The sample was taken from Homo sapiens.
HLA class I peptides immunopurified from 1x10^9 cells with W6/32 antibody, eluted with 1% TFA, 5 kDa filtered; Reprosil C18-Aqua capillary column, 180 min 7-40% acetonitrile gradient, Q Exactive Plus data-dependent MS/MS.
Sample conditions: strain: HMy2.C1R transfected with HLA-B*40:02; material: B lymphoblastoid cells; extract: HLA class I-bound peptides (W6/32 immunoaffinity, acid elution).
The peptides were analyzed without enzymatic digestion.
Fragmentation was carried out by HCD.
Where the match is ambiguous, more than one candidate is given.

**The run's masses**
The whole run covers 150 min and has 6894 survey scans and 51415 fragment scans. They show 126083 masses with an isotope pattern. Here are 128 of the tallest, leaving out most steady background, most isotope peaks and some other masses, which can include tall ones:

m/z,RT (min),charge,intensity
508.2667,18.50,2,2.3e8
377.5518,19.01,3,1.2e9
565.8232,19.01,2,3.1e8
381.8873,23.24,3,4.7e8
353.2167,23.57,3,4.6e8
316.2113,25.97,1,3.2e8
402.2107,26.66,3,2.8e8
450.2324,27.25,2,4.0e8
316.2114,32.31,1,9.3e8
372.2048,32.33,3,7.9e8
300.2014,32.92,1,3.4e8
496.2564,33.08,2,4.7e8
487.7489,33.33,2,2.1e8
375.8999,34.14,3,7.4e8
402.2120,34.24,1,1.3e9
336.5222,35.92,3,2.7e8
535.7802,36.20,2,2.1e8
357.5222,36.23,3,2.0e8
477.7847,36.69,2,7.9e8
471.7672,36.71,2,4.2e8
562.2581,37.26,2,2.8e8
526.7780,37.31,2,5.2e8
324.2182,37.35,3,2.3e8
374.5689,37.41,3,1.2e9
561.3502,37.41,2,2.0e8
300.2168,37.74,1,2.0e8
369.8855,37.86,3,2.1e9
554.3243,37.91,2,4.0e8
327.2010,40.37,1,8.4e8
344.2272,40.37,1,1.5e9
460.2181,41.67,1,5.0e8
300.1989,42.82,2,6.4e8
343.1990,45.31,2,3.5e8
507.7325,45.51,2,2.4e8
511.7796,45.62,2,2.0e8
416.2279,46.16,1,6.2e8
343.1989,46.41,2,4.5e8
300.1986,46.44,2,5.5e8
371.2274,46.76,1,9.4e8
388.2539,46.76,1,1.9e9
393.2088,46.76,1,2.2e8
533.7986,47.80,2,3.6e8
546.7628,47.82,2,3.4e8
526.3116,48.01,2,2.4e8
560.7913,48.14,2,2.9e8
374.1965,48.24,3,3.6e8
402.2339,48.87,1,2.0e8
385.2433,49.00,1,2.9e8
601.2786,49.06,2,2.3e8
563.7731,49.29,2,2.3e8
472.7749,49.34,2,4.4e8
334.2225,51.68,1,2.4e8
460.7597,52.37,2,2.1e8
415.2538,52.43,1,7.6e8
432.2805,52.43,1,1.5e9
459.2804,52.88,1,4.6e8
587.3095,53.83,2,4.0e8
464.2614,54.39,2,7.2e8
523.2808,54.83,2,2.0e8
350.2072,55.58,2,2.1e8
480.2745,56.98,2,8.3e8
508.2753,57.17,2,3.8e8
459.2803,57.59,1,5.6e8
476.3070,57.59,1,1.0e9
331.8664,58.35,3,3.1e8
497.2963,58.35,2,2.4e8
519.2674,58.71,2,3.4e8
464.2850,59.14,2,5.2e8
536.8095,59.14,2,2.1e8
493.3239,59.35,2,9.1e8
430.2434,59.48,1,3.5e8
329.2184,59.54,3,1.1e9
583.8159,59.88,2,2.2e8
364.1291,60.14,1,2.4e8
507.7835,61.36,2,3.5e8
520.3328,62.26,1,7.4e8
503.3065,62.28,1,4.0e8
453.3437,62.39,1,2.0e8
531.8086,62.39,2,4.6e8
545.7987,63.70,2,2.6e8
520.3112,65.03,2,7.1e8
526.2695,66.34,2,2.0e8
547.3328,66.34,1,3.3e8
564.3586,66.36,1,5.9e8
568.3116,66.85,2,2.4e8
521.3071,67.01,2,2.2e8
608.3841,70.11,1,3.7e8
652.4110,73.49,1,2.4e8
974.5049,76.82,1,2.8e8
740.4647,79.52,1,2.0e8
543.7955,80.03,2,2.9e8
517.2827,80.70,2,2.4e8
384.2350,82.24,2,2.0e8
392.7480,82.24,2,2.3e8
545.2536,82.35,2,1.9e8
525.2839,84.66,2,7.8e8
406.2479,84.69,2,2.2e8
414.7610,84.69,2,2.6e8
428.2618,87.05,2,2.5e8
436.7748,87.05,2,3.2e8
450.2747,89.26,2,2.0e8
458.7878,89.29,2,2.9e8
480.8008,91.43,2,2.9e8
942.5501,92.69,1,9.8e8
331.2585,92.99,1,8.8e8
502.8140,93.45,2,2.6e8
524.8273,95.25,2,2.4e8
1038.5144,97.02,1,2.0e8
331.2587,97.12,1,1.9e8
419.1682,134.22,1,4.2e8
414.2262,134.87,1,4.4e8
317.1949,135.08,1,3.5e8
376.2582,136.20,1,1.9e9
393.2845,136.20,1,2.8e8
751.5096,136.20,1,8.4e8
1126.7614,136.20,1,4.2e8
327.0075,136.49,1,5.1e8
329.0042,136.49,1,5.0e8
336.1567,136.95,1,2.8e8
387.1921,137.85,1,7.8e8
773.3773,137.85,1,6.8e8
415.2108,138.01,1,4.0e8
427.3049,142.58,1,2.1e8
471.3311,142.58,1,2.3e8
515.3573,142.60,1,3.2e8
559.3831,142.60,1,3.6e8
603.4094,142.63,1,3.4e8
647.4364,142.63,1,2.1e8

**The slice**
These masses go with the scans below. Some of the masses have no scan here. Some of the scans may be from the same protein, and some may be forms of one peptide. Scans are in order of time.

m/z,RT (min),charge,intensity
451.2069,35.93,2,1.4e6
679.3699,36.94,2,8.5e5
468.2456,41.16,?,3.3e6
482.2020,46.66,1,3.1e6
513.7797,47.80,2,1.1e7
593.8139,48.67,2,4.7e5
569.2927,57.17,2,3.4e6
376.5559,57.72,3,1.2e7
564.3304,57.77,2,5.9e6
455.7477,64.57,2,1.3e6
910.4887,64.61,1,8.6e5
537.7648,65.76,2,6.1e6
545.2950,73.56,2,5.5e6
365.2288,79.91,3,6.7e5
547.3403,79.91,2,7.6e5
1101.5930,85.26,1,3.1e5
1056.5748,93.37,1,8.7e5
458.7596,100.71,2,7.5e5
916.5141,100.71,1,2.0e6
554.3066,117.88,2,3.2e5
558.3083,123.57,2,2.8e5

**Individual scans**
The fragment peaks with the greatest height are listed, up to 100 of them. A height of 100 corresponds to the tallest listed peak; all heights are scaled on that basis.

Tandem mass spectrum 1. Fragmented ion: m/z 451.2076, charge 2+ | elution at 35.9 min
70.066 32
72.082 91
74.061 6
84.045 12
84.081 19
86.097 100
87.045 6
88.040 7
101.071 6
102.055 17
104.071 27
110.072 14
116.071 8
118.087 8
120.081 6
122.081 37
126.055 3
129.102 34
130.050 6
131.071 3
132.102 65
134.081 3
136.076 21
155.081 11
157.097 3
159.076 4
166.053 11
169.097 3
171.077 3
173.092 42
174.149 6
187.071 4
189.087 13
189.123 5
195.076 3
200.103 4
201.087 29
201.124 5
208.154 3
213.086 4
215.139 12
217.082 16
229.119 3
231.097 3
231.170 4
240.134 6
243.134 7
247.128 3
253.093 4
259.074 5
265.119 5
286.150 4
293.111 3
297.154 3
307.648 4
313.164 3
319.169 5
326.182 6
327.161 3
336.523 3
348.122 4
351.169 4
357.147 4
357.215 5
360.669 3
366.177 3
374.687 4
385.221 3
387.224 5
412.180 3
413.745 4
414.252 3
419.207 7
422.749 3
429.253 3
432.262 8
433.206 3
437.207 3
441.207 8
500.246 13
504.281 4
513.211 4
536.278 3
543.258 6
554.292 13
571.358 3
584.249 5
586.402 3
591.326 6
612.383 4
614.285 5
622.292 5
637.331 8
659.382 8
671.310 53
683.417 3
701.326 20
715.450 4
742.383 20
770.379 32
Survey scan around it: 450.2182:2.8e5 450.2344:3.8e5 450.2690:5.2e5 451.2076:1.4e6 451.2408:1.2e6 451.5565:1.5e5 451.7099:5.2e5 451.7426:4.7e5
Annotated peaks: 118.087 is y1; 189.123 is y2; 326.182 is y3; 441.207 is y4; 554.292 is y5; 701.326 is y6; 351.169 is y6++; 201.087 is b2; 348.122 is b3; 357.147 is b6++; 536.278 is y5-H2O; 637.331 is y6-CH4SO; 319.169 is y6-CH4SO++; 173.092 is a2; 419.207 is precursor-CH4SO++; 366.177 is internal LDH; 513.211 is internal M[+15.9949]LDH; 72.082 is Imm-V; 84.045 is Imm-E-H2O; 86.097 is Imm-L/I; 88.040 is Imm-D; 102.055 is Imm-E; 110.072 is Imm-H
Suggested sequence: AEM[+15.9949]LDHAV (very strong)
Source protein: Solute carrier family 38 member 10 (SLC38A10, Q9HBR0)

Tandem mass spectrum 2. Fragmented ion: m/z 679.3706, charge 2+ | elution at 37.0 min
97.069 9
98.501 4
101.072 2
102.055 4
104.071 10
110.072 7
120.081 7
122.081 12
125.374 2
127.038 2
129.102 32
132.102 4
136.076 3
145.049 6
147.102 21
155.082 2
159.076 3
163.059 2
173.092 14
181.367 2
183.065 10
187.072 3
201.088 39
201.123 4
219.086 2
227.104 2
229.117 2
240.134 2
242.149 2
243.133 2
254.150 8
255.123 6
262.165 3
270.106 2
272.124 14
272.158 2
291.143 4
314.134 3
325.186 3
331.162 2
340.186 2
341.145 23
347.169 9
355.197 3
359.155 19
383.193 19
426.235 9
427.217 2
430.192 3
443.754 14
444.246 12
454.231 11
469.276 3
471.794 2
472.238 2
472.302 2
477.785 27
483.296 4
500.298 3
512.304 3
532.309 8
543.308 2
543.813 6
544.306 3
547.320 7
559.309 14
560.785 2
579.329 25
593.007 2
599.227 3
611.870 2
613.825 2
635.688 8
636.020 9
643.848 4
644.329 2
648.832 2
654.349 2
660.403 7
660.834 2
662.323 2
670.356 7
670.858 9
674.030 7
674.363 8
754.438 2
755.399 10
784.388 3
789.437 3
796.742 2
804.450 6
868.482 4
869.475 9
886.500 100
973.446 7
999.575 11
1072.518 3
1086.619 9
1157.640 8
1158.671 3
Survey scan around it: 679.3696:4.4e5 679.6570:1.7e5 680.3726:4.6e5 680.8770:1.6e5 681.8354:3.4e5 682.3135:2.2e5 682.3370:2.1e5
Annotated peaks: 132.102 is y1; 532.309 is y5; 660.403 is y6; 789.437 is y7; 886.500 is y8; 443.754 is y8++; 999.575 is y9; 500.298 is y9++; 1086.619 is y10; 543.813 is y10++; 1157.640 is y11; 579.329 is y11++; 643.848 is y12++; 201.088 is b2; 272.124 is b3; 359.155 is b4; 472.238 is b5; 613.825 is b12++; 868.482 is y8-H2O; 869.475 is y8-NH3; 341.145 is b4-H2O; 454.231 is b5-H2O; 173.092 is a2; 331.162 is a4; 444.246 is a5; 670.356 is precursor-H2O++; 670.858 is precursor-NH3++; 159.076 is internal AS; 201.123 is internal SL; 227.104 is internal PE; 254.150 is internal ASL-H2O; 272.158 is internal ASL; 340.186 is internal LPE; 355.197 is internal PEK; 427.217 is internal SLPE; 483.296 is internal PEKK; 102.055 is Imm-E
Suggested sequence: AEASLPEKKGNTL (very strong)
Source protein: Nucleolar protein 16 (NOP16, Q9Y3C1)

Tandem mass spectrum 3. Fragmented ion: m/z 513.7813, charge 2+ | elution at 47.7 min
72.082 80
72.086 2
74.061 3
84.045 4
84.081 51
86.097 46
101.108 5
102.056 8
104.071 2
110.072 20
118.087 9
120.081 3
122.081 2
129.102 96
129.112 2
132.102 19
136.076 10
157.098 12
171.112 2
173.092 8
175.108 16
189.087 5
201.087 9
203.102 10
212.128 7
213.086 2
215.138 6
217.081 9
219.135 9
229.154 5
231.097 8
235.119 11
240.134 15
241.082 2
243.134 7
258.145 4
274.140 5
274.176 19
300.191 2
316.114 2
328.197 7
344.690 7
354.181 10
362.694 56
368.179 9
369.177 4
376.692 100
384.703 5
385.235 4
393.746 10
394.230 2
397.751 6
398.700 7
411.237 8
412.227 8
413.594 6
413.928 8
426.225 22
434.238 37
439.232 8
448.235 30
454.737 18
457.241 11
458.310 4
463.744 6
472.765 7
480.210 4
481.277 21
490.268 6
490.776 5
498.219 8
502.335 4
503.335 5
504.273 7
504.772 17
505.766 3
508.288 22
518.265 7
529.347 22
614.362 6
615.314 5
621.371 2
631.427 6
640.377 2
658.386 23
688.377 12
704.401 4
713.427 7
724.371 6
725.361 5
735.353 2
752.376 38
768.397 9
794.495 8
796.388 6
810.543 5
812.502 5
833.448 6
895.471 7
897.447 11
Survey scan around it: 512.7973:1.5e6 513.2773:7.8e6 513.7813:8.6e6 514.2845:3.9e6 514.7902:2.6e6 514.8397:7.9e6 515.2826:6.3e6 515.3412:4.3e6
Annotated peaks: 132.102 is y1; 458.310 is y4; 529.347 is y5; 658.386 is y6; 393.746 is y7++; 241.082 is b2; 369.177 is b3; 498.219 is b4; 725.361 is b6; 796.388 is b7; 398.700 is b7++; 895.471 is b8; 448.235 is b8++; 640.377 is y6-H2O; 385.235 is y7-NH3++; 480.210 is b4-H2O; 354.181 is b6-H2O++; 439.232 is b8-H2O++; 84.045 is a1; 213.086 is a2; 768.397 is a7; 504.772 is precursor-H2O++; 72.082 is Imm-V; 84.081 is Imm-K-NH3; 86.097 is Imm-L/I; 101.108 is Imm-K; 102.056 is Imm-E; 129.112 is Imm-R
Suggested sequence: [-17.0265]-QEKEARAVL (very strong)
Source protein: Exosome complex component RRP46 (EXOSC5, Q9NQT4)
Likely also present: KEM[+15.9949]LPHVGV [z=2] - 118.087 is y1; 175.108 is y2; 258.145 is b2; 274.176 is y3; 411.237 is y4; 508.288 is y5; 518.265 is b4; 615.314 is b5; 621.371 is y6; 752.376 is b6; 897.447 is y8

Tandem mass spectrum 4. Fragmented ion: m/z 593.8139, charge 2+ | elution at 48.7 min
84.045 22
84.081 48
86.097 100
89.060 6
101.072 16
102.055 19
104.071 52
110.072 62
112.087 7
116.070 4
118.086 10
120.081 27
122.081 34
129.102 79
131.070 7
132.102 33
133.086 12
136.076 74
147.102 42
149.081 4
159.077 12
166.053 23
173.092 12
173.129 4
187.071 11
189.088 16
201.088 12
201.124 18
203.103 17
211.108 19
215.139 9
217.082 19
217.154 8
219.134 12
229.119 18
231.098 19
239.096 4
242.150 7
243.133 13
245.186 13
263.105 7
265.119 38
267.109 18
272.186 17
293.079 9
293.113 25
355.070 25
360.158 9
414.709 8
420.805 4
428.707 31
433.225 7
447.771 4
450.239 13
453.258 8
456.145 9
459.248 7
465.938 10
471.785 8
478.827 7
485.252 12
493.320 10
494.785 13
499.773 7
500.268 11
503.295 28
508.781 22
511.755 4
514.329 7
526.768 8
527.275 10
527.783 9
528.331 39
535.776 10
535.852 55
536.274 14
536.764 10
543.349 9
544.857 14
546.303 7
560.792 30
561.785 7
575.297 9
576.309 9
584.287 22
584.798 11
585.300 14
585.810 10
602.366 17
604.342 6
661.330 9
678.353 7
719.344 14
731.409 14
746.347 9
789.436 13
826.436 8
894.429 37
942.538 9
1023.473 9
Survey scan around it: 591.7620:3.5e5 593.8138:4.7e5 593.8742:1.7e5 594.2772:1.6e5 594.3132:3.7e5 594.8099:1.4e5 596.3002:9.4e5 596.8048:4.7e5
Annotated peaks: no ion series assigned
Suggested sequence: not identified

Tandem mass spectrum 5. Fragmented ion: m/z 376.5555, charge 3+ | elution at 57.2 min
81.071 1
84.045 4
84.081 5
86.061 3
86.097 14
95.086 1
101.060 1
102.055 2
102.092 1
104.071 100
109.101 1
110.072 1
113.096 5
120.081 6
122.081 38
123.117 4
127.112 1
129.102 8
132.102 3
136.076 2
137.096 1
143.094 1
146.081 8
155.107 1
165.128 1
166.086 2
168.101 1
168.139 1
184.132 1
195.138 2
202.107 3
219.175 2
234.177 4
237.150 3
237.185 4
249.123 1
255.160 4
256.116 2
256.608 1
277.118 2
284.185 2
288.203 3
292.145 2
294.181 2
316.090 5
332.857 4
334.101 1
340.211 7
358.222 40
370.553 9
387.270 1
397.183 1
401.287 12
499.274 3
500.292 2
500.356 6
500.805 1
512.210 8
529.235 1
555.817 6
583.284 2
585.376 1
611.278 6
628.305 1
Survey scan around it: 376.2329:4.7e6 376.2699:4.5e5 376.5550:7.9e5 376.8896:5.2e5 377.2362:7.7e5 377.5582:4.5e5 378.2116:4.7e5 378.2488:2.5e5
Annotated peaks: 132.102 is y1; 288.203 is y2; 401.287 is y3; 500.356 is y4; 529.235 is b4; 628.305 is b5; 397.183 is b3-NH3; 512.210 is b4-NH3; 256.116 is b4-H2O++; 256.608 is b4-NH3++; 611.278 is b5-NH3; 370.553 is precursor-H2O+++; 84.045 is Imm-E-H2O; 86.097 is Imm-L/I; 102.055 is Imm-E
Suggested sequence: QERDVVIRL (very strong)
Source protein: SWI/SNF-related matrix-associated actin-dependent regulator of chromatin subfamily A containing DEAD/H box 1 (SMARCAD1, Q9H4L7)

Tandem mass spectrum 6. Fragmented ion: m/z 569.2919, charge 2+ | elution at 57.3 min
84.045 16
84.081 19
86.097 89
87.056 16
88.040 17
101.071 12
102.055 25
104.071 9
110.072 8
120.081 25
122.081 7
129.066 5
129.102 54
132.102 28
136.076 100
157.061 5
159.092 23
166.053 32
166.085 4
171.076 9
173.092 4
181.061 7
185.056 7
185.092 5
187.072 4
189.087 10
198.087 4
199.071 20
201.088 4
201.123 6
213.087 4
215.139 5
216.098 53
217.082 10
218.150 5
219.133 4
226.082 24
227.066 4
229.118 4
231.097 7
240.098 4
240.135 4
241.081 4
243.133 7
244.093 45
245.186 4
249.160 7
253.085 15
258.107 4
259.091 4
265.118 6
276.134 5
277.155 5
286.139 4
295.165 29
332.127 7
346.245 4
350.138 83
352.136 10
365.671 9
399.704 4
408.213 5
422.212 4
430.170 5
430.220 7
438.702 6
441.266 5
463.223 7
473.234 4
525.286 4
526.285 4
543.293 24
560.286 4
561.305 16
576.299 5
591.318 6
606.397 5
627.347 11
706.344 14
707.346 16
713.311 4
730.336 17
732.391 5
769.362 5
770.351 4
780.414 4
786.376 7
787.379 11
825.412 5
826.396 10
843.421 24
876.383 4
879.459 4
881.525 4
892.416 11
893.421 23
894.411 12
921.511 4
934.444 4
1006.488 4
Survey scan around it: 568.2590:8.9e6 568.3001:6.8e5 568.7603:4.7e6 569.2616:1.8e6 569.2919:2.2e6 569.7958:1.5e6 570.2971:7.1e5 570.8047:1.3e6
Annotated peaks: 132.102 is y1; 295.165 is y2; 921.511 is y7; 217.082 is b2; 473.234 is b4; 730.336 is b6; 365.671 is b6++; 843.421 is b7; 422.212 is b7++; 1006.488 is b8; 277.155 is y2-H2O; 199.071 is b2-H2O; 713.311 is b6-NH3; 825.412 is b7-H2O; 826.396 is b7-NH3; 189.087 is a2; 560.286 is precursor-H2O++; 84.045 is Imm-E-H2O; 84.081 is Imm-K-NH3; 86.097 is Imm-L/I; 101.071 is Imm-Q; 102.055 is Imm-E; 136.076 is Imm-Y
Suggested sequence: SEKQEQLYL (very strong)
Source protein: SWI/SNF-related matrix-associated actin-dependent regulator of chromatin subfamily A containing DEAD/H box 1 (SMARCAD1, Q9H4L7)

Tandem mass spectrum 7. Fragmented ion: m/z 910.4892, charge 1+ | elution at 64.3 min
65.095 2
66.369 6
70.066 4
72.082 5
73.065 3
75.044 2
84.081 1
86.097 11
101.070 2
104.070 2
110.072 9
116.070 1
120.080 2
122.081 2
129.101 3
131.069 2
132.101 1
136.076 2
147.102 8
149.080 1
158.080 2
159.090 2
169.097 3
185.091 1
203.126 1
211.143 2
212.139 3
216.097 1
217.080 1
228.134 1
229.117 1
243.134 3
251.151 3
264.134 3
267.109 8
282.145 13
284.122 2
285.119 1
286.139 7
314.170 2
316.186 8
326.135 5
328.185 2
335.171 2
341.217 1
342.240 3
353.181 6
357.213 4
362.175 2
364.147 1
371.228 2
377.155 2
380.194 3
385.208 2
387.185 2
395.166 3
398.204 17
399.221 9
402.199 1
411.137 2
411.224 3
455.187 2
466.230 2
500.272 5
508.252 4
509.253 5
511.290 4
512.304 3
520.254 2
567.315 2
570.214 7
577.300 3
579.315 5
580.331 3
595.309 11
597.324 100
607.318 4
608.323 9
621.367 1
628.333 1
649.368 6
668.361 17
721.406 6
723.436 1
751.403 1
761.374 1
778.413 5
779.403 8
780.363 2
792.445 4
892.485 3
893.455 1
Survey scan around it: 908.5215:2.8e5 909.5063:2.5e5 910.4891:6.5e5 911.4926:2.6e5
Annotated peaks: 132.101 is y1; 316.186 is y3; 500.272 is y5; 597.324 is y6; 668.361 is y7; 243.134 is b2; 314.170 is b3; 411.224 is b4; 595.309 is b6; 385.208 is y4-H2O; 579.315 is y6-H2O; 577.300 is b6-H2O; 567.315 is a6; 892.485 is precursor-H2O; 893.455 is precursor-NH3; 169.097 is internal AP; 185.091 is internal PS; 264.134 is internal PPS-H2O; 282.145 is internal PPS; 353.181 is internal APPS; 466.230 is internal PPSPS; 70.066 is Imm-P; 86.097 is Imm-L/I
Suggested sequence: LEAPPSPSL (very strong)
Source protein: Capping protein, Arp2/3 and myosin-I linker protein 2 (CARMIL2, Q6F5E8)

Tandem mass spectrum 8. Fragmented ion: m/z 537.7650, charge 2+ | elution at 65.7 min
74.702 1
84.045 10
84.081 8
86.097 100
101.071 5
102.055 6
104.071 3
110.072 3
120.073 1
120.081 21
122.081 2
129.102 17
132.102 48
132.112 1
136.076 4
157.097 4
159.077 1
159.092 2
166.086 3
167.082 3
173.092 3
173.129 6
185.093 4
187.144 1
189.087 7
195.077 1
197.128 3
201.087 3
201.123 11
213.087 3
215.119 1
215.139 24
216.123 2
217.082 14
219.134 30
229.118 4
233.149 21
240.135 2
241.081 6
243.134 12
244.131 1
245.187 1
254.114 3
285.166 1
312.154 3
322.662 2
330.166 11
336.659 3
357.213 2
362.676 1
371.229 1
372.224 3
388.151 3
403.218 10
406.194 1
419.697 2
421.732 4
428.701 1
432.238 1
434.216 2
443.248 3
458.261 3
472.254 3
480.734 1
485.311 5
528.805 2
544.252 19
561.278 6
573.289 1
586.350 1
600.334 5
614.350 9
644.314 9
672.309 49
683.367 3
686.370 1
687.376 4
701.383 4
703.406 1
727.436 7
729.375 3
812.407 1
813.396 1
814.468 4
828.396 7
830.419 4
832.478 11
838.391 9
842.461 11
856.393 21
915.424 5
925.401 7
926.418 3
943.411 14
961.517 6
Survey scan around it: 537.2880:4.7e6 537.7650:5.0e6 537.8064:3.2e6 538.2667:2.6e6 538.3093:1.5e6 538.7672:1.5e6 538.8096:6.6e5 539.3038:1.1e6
Annotated peaks: 132.102 is y1; 219.134 is y2; 403.218 is y4; 687.376 is y6; 241.081 is b2; 388.151 is b3; 544.252 is b4; 672.309 is b5; 336.659 is b5++; 856.393 is b7; 428.701 is b7++; 201.123 is y2-H2O; 838.391 is b7-H2O; 419.697 is b7-H2O++; 84.045 is a1; 213.087 is a2; 644.314 is a5; 828.396 is a7; 157.097 is internal PS-CO; 167.082 is internal PS-H2O; 185.093 is internal PS; 285.166 is internal RQ; 432.238 is internal FRQ; 561.278 is internal EFRQ; 86.097 is Imm-L/I; 101.071 is Imm-Q; 102.055 is Imm-E; 120.081 is Imm-F
Suggested sequence: [-17.0265]-QEFRQPSSL (very strong)
Source protein: Ubinuclein-1 (UBN1, Q9NPG3)
Likely also present: LEKSGVLDTL [z=2] - 233.149 is y2; 243.134 is b2; 371.229 is b3; 458.261 is b4; 614.350 is b6; 727.436 is b7; 832.478 is y8; 842.461 is b8; 961.517 is y9

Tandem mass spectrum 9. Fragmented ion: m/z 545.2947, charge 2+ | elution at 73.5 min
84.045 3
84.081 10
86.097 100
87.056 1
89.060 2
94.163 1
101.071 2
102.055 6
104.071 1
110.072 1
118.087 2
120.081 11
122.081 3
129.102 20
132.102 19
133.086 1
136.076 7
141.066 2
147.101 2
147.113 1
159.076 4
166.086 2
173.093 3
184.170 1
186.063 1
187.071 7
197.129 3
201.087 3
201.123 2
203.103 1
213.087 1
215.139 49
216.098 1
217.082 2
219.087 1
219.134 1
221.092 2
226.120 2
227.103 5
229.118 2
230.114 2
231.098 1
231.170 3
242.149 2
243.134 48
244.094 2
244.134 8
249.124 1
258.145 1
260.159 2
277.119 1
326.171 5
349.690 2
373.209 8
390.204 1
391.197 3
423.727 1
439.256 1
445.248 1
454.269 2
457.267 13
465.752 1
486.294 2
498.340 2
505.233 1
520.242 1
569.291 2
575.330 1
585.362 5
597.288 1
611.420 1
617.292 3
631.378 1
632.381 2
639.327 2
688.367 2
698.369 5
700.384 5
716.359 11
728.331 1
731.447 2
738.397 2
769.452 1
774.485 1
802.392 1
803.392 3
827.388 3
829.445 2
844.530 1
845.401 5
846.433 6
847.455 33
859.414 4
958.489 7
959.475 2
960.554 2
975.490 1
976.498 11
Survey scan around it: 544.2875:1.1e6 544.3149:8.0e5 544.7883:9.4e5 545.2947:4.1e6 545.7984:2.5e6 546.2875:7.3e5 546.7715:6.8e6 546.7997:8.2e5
Annotated peaks: 132.102 is y1; 231.170 is y2; 457.267 is y4; 585.362 is y5; 700.384 is y6; 847.455 is y7; 976.498 is y8; 243.134 is b2; 390.204 is b3; 505.233 is b4; 859.414 is b7; 958.489 is b8; 439.256 is y4-H2O; 829.445 is y7-H2O; 959.475 is y8-NH3; 215.139 is a2; 201.123 is internal EV-CO; 227.103 is internal PE; 229.118 is internal EV; 249.124 is internal EF-CO; 277.119 is internal EF; 326.171 is internal PEV; 391.197 is internal FDK; 454.269 is internal KPEV; 520.242 is internal EFDK; 84.045 is Imm-E-H2O; 84.081 is Imm-K-NH3; 86.097 is Imm-L/I; 102.055 is Imm-E; 120.081 is Imm-F
Suggested sequence: IEFDKPEVL (very strong)
Source protein: ATP-binding cassette sub-family C member 12 (ABCC12, Q96J65)
Likely also present: KDAYLPLRL [z=2] - 498.340 is y4; 611.420 is y5; 688.367 is b6; 774.485 is y6; 960.554 is y8

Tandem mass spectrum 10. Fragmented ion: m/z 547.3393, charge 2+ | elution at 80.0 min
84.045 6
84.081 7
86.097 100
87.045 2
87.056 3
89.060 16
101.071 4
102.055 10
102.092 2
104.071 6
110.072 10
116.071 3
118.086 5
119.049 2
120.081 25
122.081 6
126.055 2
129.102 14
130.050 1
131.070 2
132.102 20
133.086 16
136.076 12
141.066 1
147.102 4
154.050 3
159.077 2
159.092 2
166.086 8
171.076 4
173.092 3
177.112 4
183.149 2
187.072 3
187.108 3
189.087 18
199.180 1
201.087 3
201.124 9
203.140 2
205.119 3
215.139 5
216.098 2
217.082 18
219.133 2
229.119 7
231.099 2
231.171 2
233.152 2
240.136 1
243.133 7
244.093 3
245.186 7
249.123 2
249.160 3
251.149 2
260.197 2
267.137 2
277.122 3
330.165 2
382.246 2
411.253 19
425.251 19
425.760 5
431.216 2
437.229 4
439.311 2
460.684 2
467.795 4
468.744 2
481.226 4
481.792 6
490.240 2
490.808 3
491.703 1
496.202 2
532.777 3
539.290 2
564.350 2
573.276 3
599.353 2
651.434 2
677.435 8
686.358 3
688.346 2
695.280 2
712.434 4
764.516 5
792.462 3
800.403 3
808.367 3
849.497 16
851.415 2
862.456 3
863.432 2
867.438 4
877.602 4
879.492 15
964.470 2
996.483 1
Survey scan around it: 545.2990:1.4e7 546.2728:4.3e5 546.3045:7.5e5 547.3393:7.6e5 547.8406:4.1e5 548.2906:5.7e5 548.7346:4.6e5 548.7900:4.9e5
Annotated peaks: 132.102 is y1; 245.186 is y2; 382.246 is y3; 651.434 is y5; 764.516 is y6; 877.602 is y7; 217.082 is b2; 330.165 is b3; 599.353 is b5; 712.434 is b6; 849.497 is b7; 425.251 is b7++; 481.792 is b8++; 189.087 is a2; 84.045 is Imm-E-H2O; 86.097 is Imm-L/I; 102.055 is Imm-E; 110.072 is Imm-H
Suggested sequence: SEILRLHIL (very strong)
Source protein: Bromodomain adjacent to zinc finger domain protein 1A (BAZ1A, Q9NRL2)

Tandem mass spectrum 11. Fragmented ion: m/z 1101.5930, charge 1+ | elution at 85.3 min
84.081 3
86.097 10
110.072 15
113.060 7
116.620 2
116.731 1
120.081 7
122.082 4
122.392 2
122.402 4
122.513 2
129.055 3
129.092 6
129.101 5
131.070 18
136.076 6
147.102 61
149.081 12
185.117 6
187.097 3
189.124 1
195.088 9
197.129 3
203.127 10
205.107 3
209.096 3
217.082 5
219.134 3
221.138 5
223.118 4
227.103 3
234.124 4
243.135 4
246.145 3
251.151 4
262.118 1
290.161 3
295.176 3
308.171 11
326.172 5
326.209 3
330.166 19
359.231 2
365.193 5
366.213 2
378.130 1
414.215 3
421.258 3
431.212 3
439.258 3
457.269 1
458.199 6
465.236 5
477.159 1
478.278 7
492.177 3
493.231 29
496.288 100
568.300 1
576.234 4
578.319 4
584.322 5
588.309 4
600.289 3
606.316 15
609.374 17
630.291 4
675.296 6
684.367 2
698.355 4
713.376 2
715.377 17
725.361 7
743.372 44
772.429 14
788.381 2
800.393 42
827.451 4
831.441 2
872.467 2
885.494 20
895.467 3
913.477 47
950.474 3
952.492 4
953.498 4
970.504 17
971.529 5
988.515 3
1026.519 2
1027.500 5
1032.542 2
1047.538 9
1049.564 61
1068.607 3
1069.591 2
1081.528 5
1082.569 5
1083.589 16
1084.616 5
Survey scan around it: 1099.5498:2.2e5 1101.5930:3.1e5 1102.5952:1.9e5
Annotated peaks: 189.124 is y2; 359.231 is y4; 496.288 is y5; 609.374 is y6; 772.429 is y7; 217.082 is b2; 330.166 is b3; 493.231 is b4; 606.316 is b5; 743.372 is b6; 800.393 is b7; 913.477 is b8; 970.504 is b9; 588.309 is b5-H2O; 725.361 is b6-H2O; 895.467 is b8-H2O; 952.492 is b9-H2O; 465.236 is a4; 578.319 is a5; 715.377 is a6; 1083.589 is precursor-H2O; 195.088 is internal HG; 243.135 is internal EI; 251.151 is internal IH; 308.171 is internal IHG; 365.193 is internal HGLG; 414.215 is internal YIH; 421.258 is internal IHGL; 86.097 is Imm-L/I; 110.072 is Imm-H; 136.076 is Imm-Y; 953.498 is b9-H2O iso1
Suggested sequence: SEIYIHGLGL (very strong)
Source protein: Ribonuclease P protein subunit p20 (POP7, O75817)

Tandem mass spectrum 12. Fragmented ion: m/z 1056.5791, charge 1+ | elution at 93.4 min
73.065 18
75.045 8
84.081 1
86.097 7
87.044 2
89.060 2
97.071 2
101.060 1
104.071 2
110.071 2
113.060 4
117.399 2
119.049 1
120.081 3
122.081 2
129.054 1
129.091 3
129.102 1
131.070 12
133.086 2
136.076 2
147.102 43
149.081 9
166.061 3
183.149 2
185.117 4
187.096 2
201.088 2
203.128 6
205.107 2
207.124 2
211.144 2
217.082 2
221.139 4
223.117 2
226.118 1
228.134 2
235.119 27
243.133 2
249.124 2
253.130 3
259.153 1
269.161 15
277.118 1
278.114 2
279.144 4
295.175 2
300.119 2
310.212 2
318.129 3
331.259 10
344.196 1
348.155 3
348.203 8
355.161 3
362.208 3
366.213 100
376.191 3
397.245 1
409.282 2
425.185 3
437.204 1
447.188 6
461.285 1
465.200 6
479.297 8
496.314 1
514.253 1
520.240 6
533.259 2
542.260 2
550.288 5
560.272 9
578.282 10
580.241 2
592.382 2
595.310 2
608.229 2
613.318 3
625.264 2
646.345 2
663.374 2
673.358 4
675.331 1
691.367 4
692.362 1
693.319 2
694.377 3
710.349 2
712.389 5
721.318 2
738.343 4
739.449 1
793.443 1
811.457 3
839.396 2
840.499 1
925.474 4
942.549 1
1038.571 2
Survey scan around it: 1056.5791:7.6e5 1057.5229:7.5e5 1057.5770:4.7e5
Annotated peaks: 269.161 is y2; 366.213 is y3; 479.297 is y4; 592.382 is y5; 739.449 is y6; 840.499 is y7; 217.082 is b2; 318.129 is b3; 465.200 is b4; 578.282 is b5; 691.367 is b6; 925.474 is b8; 348.203 is y3-H2O; 461.285 is y4-H2O; 447.188 is b4-H2O; 560.272 is b5-H2O; 673.358 is b6-H2O; 437.204 is a4; 550.288 is a5; 663.374 is a6; 1038.571 is precursor-H2O; 344.196 is internal TFL-H2O; 362.208 is internal TFL; 86.097 is Imm-L/I; 110.071 is Imm-H; 120.081 is Imm-F
Suggested sequence: SETFLLPHL (strong)
Source protein: Nucleolar protein 11 (NOL11, Q9H8H0)

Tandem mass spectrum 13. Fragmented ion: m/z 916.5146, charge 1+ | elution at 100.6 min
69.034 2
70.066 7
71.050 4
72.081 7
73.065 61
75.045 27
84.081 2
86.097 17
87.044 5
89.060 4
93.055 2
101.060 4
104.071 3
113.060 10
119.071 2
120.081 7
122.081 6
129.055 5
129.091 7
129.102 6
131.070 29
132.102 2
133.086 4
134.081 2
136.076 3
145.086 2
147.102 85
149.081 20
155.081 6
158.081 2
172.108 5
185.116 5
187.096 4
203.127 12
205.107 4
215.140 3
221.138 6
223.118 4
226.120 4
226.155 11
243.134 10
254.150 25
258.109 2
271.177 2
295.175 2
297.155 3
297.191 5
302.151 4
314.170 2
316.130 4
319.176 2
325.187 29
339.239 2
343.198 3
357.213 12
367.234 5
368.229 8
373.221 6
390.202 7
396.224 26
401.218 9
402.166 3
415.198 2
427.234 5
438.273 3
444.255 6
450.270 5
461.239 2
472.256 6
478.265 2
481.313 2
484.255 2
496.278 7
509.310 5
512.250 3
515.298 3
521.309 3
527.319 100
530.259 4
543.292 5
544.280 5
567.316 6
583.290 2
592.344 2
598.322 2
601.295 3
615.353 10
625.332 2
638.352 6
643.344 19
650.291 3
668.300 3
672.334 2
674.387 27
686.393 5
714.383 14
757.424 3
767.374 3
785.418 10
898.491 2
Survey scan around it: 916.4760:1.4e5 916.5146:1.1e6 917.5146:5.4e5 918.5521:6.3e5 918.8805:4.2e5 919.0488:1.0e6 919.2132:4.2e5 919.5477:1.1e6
Annotated peaks: 132.102 is y1; 527.319 is y6; 674.387 is y7; 243.134 is b2; 390.202 is b3; 544.280 is b5; 643.344 is b6; 714.383 is b7; 785.418 is b8; 625.332 is b6-H2O; 215.140 is a2; 615.353 is a6; 757.424 is a8; 254.150 is internal PGV; 302.151 is internal FPG; 325.187 is internal PGVA; 396.224 is internal PGVAA; 401.218 is internal FPGV; 70.066 is Imm-P; 72.081 is Imm-V; 86.097 is Imm-L/I; 120.081 is Imm-F
Suggested sequence: LEFPGVAAL (very strong)
Source protein: Capping protein, Arp2/3 and myosin-I linker protein 2 (CARMIL2, Q6F5E8)

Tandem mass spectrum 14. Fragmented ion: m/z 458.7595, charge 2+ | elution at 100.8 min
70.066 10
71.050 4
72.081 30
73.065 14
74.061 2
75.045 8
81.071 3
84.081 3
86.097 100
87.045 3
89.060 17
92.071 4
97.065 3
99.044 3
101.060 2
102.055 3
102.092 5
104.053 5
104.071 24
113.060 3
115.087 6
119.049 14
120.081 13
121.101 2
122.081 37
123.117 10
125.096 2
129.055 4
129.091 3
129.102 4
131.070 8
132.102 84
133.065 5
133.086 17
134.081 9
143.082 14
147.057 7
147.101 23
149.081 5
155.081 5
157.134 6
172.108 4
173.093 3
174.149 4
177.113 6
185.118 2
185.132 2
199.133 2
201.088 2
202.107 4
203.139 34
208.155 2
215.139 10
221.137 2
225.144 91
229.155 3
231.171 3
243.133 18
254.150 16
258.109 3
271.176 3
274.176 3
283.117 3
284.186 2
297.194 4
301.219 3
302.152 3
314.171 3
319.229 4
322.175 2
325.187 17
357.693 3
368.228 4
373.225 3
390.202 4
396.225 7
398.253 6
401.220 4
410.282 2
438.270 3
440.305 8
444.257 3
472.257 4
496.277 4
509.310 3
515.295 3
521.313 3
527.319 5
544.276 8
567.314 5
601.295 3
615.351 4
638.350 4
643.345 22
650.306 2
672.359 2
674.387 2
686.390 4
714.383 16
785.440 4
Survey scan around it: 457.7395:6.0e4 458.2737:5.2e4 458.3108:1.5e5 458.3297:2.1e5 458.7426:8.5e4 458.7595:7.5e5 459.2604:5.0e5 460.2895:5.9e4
The same neutral mass as scan 13, in a different charge state and at about the same time. Shared peaks include scan 13's b2, b3, b5, b6, b7, y1, y6 and y7.
Annotated peaks: 132.102 is y1; 203.139 is y2; 274.176 is y3; 527.319 is y6; 674.387 is y7; 243.133 is b2; 390.202 is b3; 544.276 is b5; 643.345 is b6; 714.383 is b7; 215.139 is a2; 615.351 is a6; 686.390 is a7; 254.150 is internal PGV; 302.152 is internal FPG; 325.187 is internal PGVA; 396.225 is internal PGVAA; 401.220 is internal FPGV; 70.066 is Imm-P; 72.081 is Imm-V; 86.097 is Imm-L/I; 102.055 is Imm-E; 120.081 is Imm-F
Suggested sequence: LEFPGVAAL (very strong)
Source protein: Capping protein, Arp2/3 and myosin-I linker protein 2 (CARMIL2, Q6F5E8)

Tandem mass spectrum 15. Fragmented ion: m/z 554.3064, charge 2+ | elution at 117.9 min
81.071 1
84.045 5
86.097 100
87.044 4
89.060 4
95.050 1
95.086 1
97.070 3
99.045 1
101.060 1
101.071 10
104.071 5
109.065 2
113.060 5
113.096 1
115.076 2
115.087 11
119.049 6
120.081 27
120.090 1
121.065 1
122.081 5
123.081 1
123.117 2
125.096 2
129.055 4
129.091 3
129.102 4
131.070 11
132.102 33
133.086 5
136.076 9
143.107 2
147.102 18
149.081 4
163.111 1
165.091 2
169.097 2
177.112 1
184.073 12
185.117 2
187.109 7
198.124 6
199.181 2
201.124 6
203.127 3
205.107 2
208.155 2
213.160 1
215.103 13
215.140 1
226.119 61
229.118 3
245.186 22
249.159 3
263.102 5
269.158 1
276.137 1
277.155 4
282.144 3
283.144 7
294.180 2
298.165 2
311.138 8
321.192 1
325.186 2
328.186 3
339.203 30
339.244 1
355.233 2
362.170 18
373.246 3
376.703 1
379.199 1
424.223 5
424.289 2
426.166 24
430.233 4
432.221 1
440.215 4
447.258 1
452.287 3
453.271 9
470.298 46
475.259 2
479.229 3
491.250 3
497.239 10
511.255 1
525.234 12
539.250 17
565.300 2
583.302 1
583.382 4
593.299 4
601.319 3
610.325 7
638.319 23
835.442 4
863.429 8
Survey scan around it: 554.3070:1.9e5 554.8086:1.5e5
Annotated peaks: 132.102 is y1; 245.186 is y2; 373.246 is y3; 470.298 is y4; 583.382 is y5; 215.103 is b2; 362.170 is b3; 525.234 is b4; 638.319 is b5; 863.429 is b7; 355.233 is y3-H2O; 452.287 is y4-H2O; 453.271 is y4-NH3; 187.109 is a2; 497.239 is a4; 610.325 is a5; 198.124 is internal PQ-CO; 226.119 is internal PQ; 249.159 is internal YL-CO; 263.102 is internal DF; 277.155 is internal YL; 283.144 is internal FY-CO; 311.138 is internal FY; 339.203 is internal LPQ; 424.223 is internal FYL; 426.166 is internal DFY; 539.250 is internal DFYL; 84.045 is Imm-Q-NH3; 86.097 is Imm-L/I; 101.071 is Imm-Q; 120.081 is Imm-F; 136.076 is Imm-Y
Suggested sequence: VDFYLPQLL (very strong)
Source protein: Phosphatidylinositol 4-kinase beta (PI4KB, Q9UBF8)

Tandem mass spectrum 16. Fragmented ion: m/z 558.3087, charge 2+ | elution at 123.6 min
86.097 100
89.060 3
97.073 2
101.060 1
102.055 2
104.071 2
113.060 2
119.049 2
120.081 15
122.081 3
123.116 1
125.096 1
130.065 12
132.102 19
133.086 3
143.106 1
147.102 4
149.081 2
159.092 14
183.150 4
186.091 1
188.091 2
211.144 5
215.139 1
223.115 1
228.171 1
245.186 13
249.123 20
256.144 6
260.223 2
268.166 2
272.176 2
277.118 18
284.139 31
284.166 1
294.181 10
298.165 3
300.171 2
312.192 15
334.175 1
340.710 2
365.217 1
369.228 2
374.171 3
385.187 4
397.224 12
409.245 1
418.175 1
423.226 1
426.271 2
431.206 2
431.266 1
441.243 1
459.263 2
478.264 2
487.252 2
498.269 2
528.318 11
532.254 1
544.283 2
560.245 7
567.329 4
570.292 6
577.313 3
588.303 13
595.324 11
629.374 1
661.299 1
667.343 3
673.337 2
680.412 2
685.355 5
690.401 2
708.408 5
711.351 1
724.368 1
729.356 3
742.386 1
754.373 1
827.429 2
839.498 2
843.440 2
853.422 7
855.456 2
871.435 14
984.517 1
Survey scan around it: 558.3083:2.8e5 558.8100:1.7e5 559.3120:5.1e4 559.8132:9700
Annotated peaks: 132.102 is y1; 245.186 is y2; 431.266 is y3; 528.318 is y4; 839.498 is y7; 277.118 is b2; 374.171 is b3; 487.252 is b4; 588.303 is b5; 685.355 is b6; 871.435 is b7; 984.517 is b8; 570.292 is b5-H2O; 667.343 is b6-H2O; 853.422 is b7-H2O; 249.123 is a2; 459.263 is a4; 843.440 is a7; 183.150 is internal PL-CO; 211.144 is internal PL; 215.139 is internal LT; 256.144 is internal PW-CO; 272.176 is internal WI-CO; 284.139 is internal PW; 294.181 is internal PLT-H2O; 300.171 is internal WI; 312.192 is internal PLT; 385.187 is internal TPW; 397.224 is internal PWI; 409.245 is internal PLTP; 498.269 is internal LTPW; 595.324 is internal PLTPW; 708.408 is internal PLTPWI; 86.097 is Imm-L/I; 102.055 is Imm-E; 120.081 is Imm-F; 159.092 is Imm-W
Suggested sequence: FEPLTPWIL (very strong)
Source protein: Interleukin enhancer-binding factor 2 (ILF2, Q12905)

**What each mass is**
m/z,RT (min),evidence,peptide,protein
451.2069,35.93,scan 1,AEM[+15.9949]LDHAV,SLC38A10
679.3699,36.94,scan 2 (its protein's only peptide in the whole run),AEASLPEKKGNTL,NOP16 (rests on one peptide)
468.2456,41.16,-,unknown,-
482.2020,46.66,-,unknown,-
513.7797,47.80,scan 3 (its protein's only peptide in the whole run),[-17.0265]-QEKEARAVL,EXOSC5 (rests on one peptide)
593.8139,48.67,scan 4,unknown,-
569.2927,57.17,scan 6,SEKQEQLYL,SMARCAD1
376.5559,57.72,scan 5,QERDVVIRL,SMARCAD1
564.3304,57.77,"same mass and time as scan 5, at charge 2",QERDVVIRL,SMARCAD1
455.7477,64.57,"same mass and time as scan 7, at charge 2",LEAPPSPSL,CARMIL2
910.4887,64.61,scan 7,LEAPPSPSL,CARMIL2
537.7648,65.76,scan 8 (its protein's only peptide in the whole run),[-17.0265]-QEFRQPSSL,UBN1 (rests on one peptide)
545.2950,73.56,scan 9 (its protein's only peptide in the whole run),IEFDKPEVL,ABCC12 (rests on one peptide)
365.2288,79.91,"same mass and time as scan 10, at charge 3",SEILRLHIL,BAZ1A
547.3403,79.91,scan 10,SEILRLHIL,BAZ1A
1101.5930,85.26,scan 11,SEIYIHGLGL,POP7
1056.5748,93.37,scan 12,SETFLLPHL,NOL11
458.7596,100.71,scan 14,LEFPGVAAL,CARMIL2
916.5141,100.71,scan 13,LEFPGVAAL,CARMIL2
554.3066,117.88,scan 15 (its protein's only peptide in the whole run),VDFYLPQLL,PI4KB (rests on one peptide)
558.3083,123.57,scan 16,FEPLTPWIL,ILF2

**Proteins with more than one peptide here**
- Scans 5 and 6: 2 peptides of SWI/SNF-related matrix-associated actin-dependent regulator of chromatin subfamily A containing DEAD/H box 1 (SMARCAD1, Q9H4L7). These scans cover residues 450-458 and 744-752 of its 1026 residues.
- Scans 7, 13 and 14: 2 peptides of Capping protein, Arp2/3 and myosin-I linker protein 2 (CARMIL2, Q6F5E8). These scans cover residues 96-104 and 1390-1398 of its 1435 residues.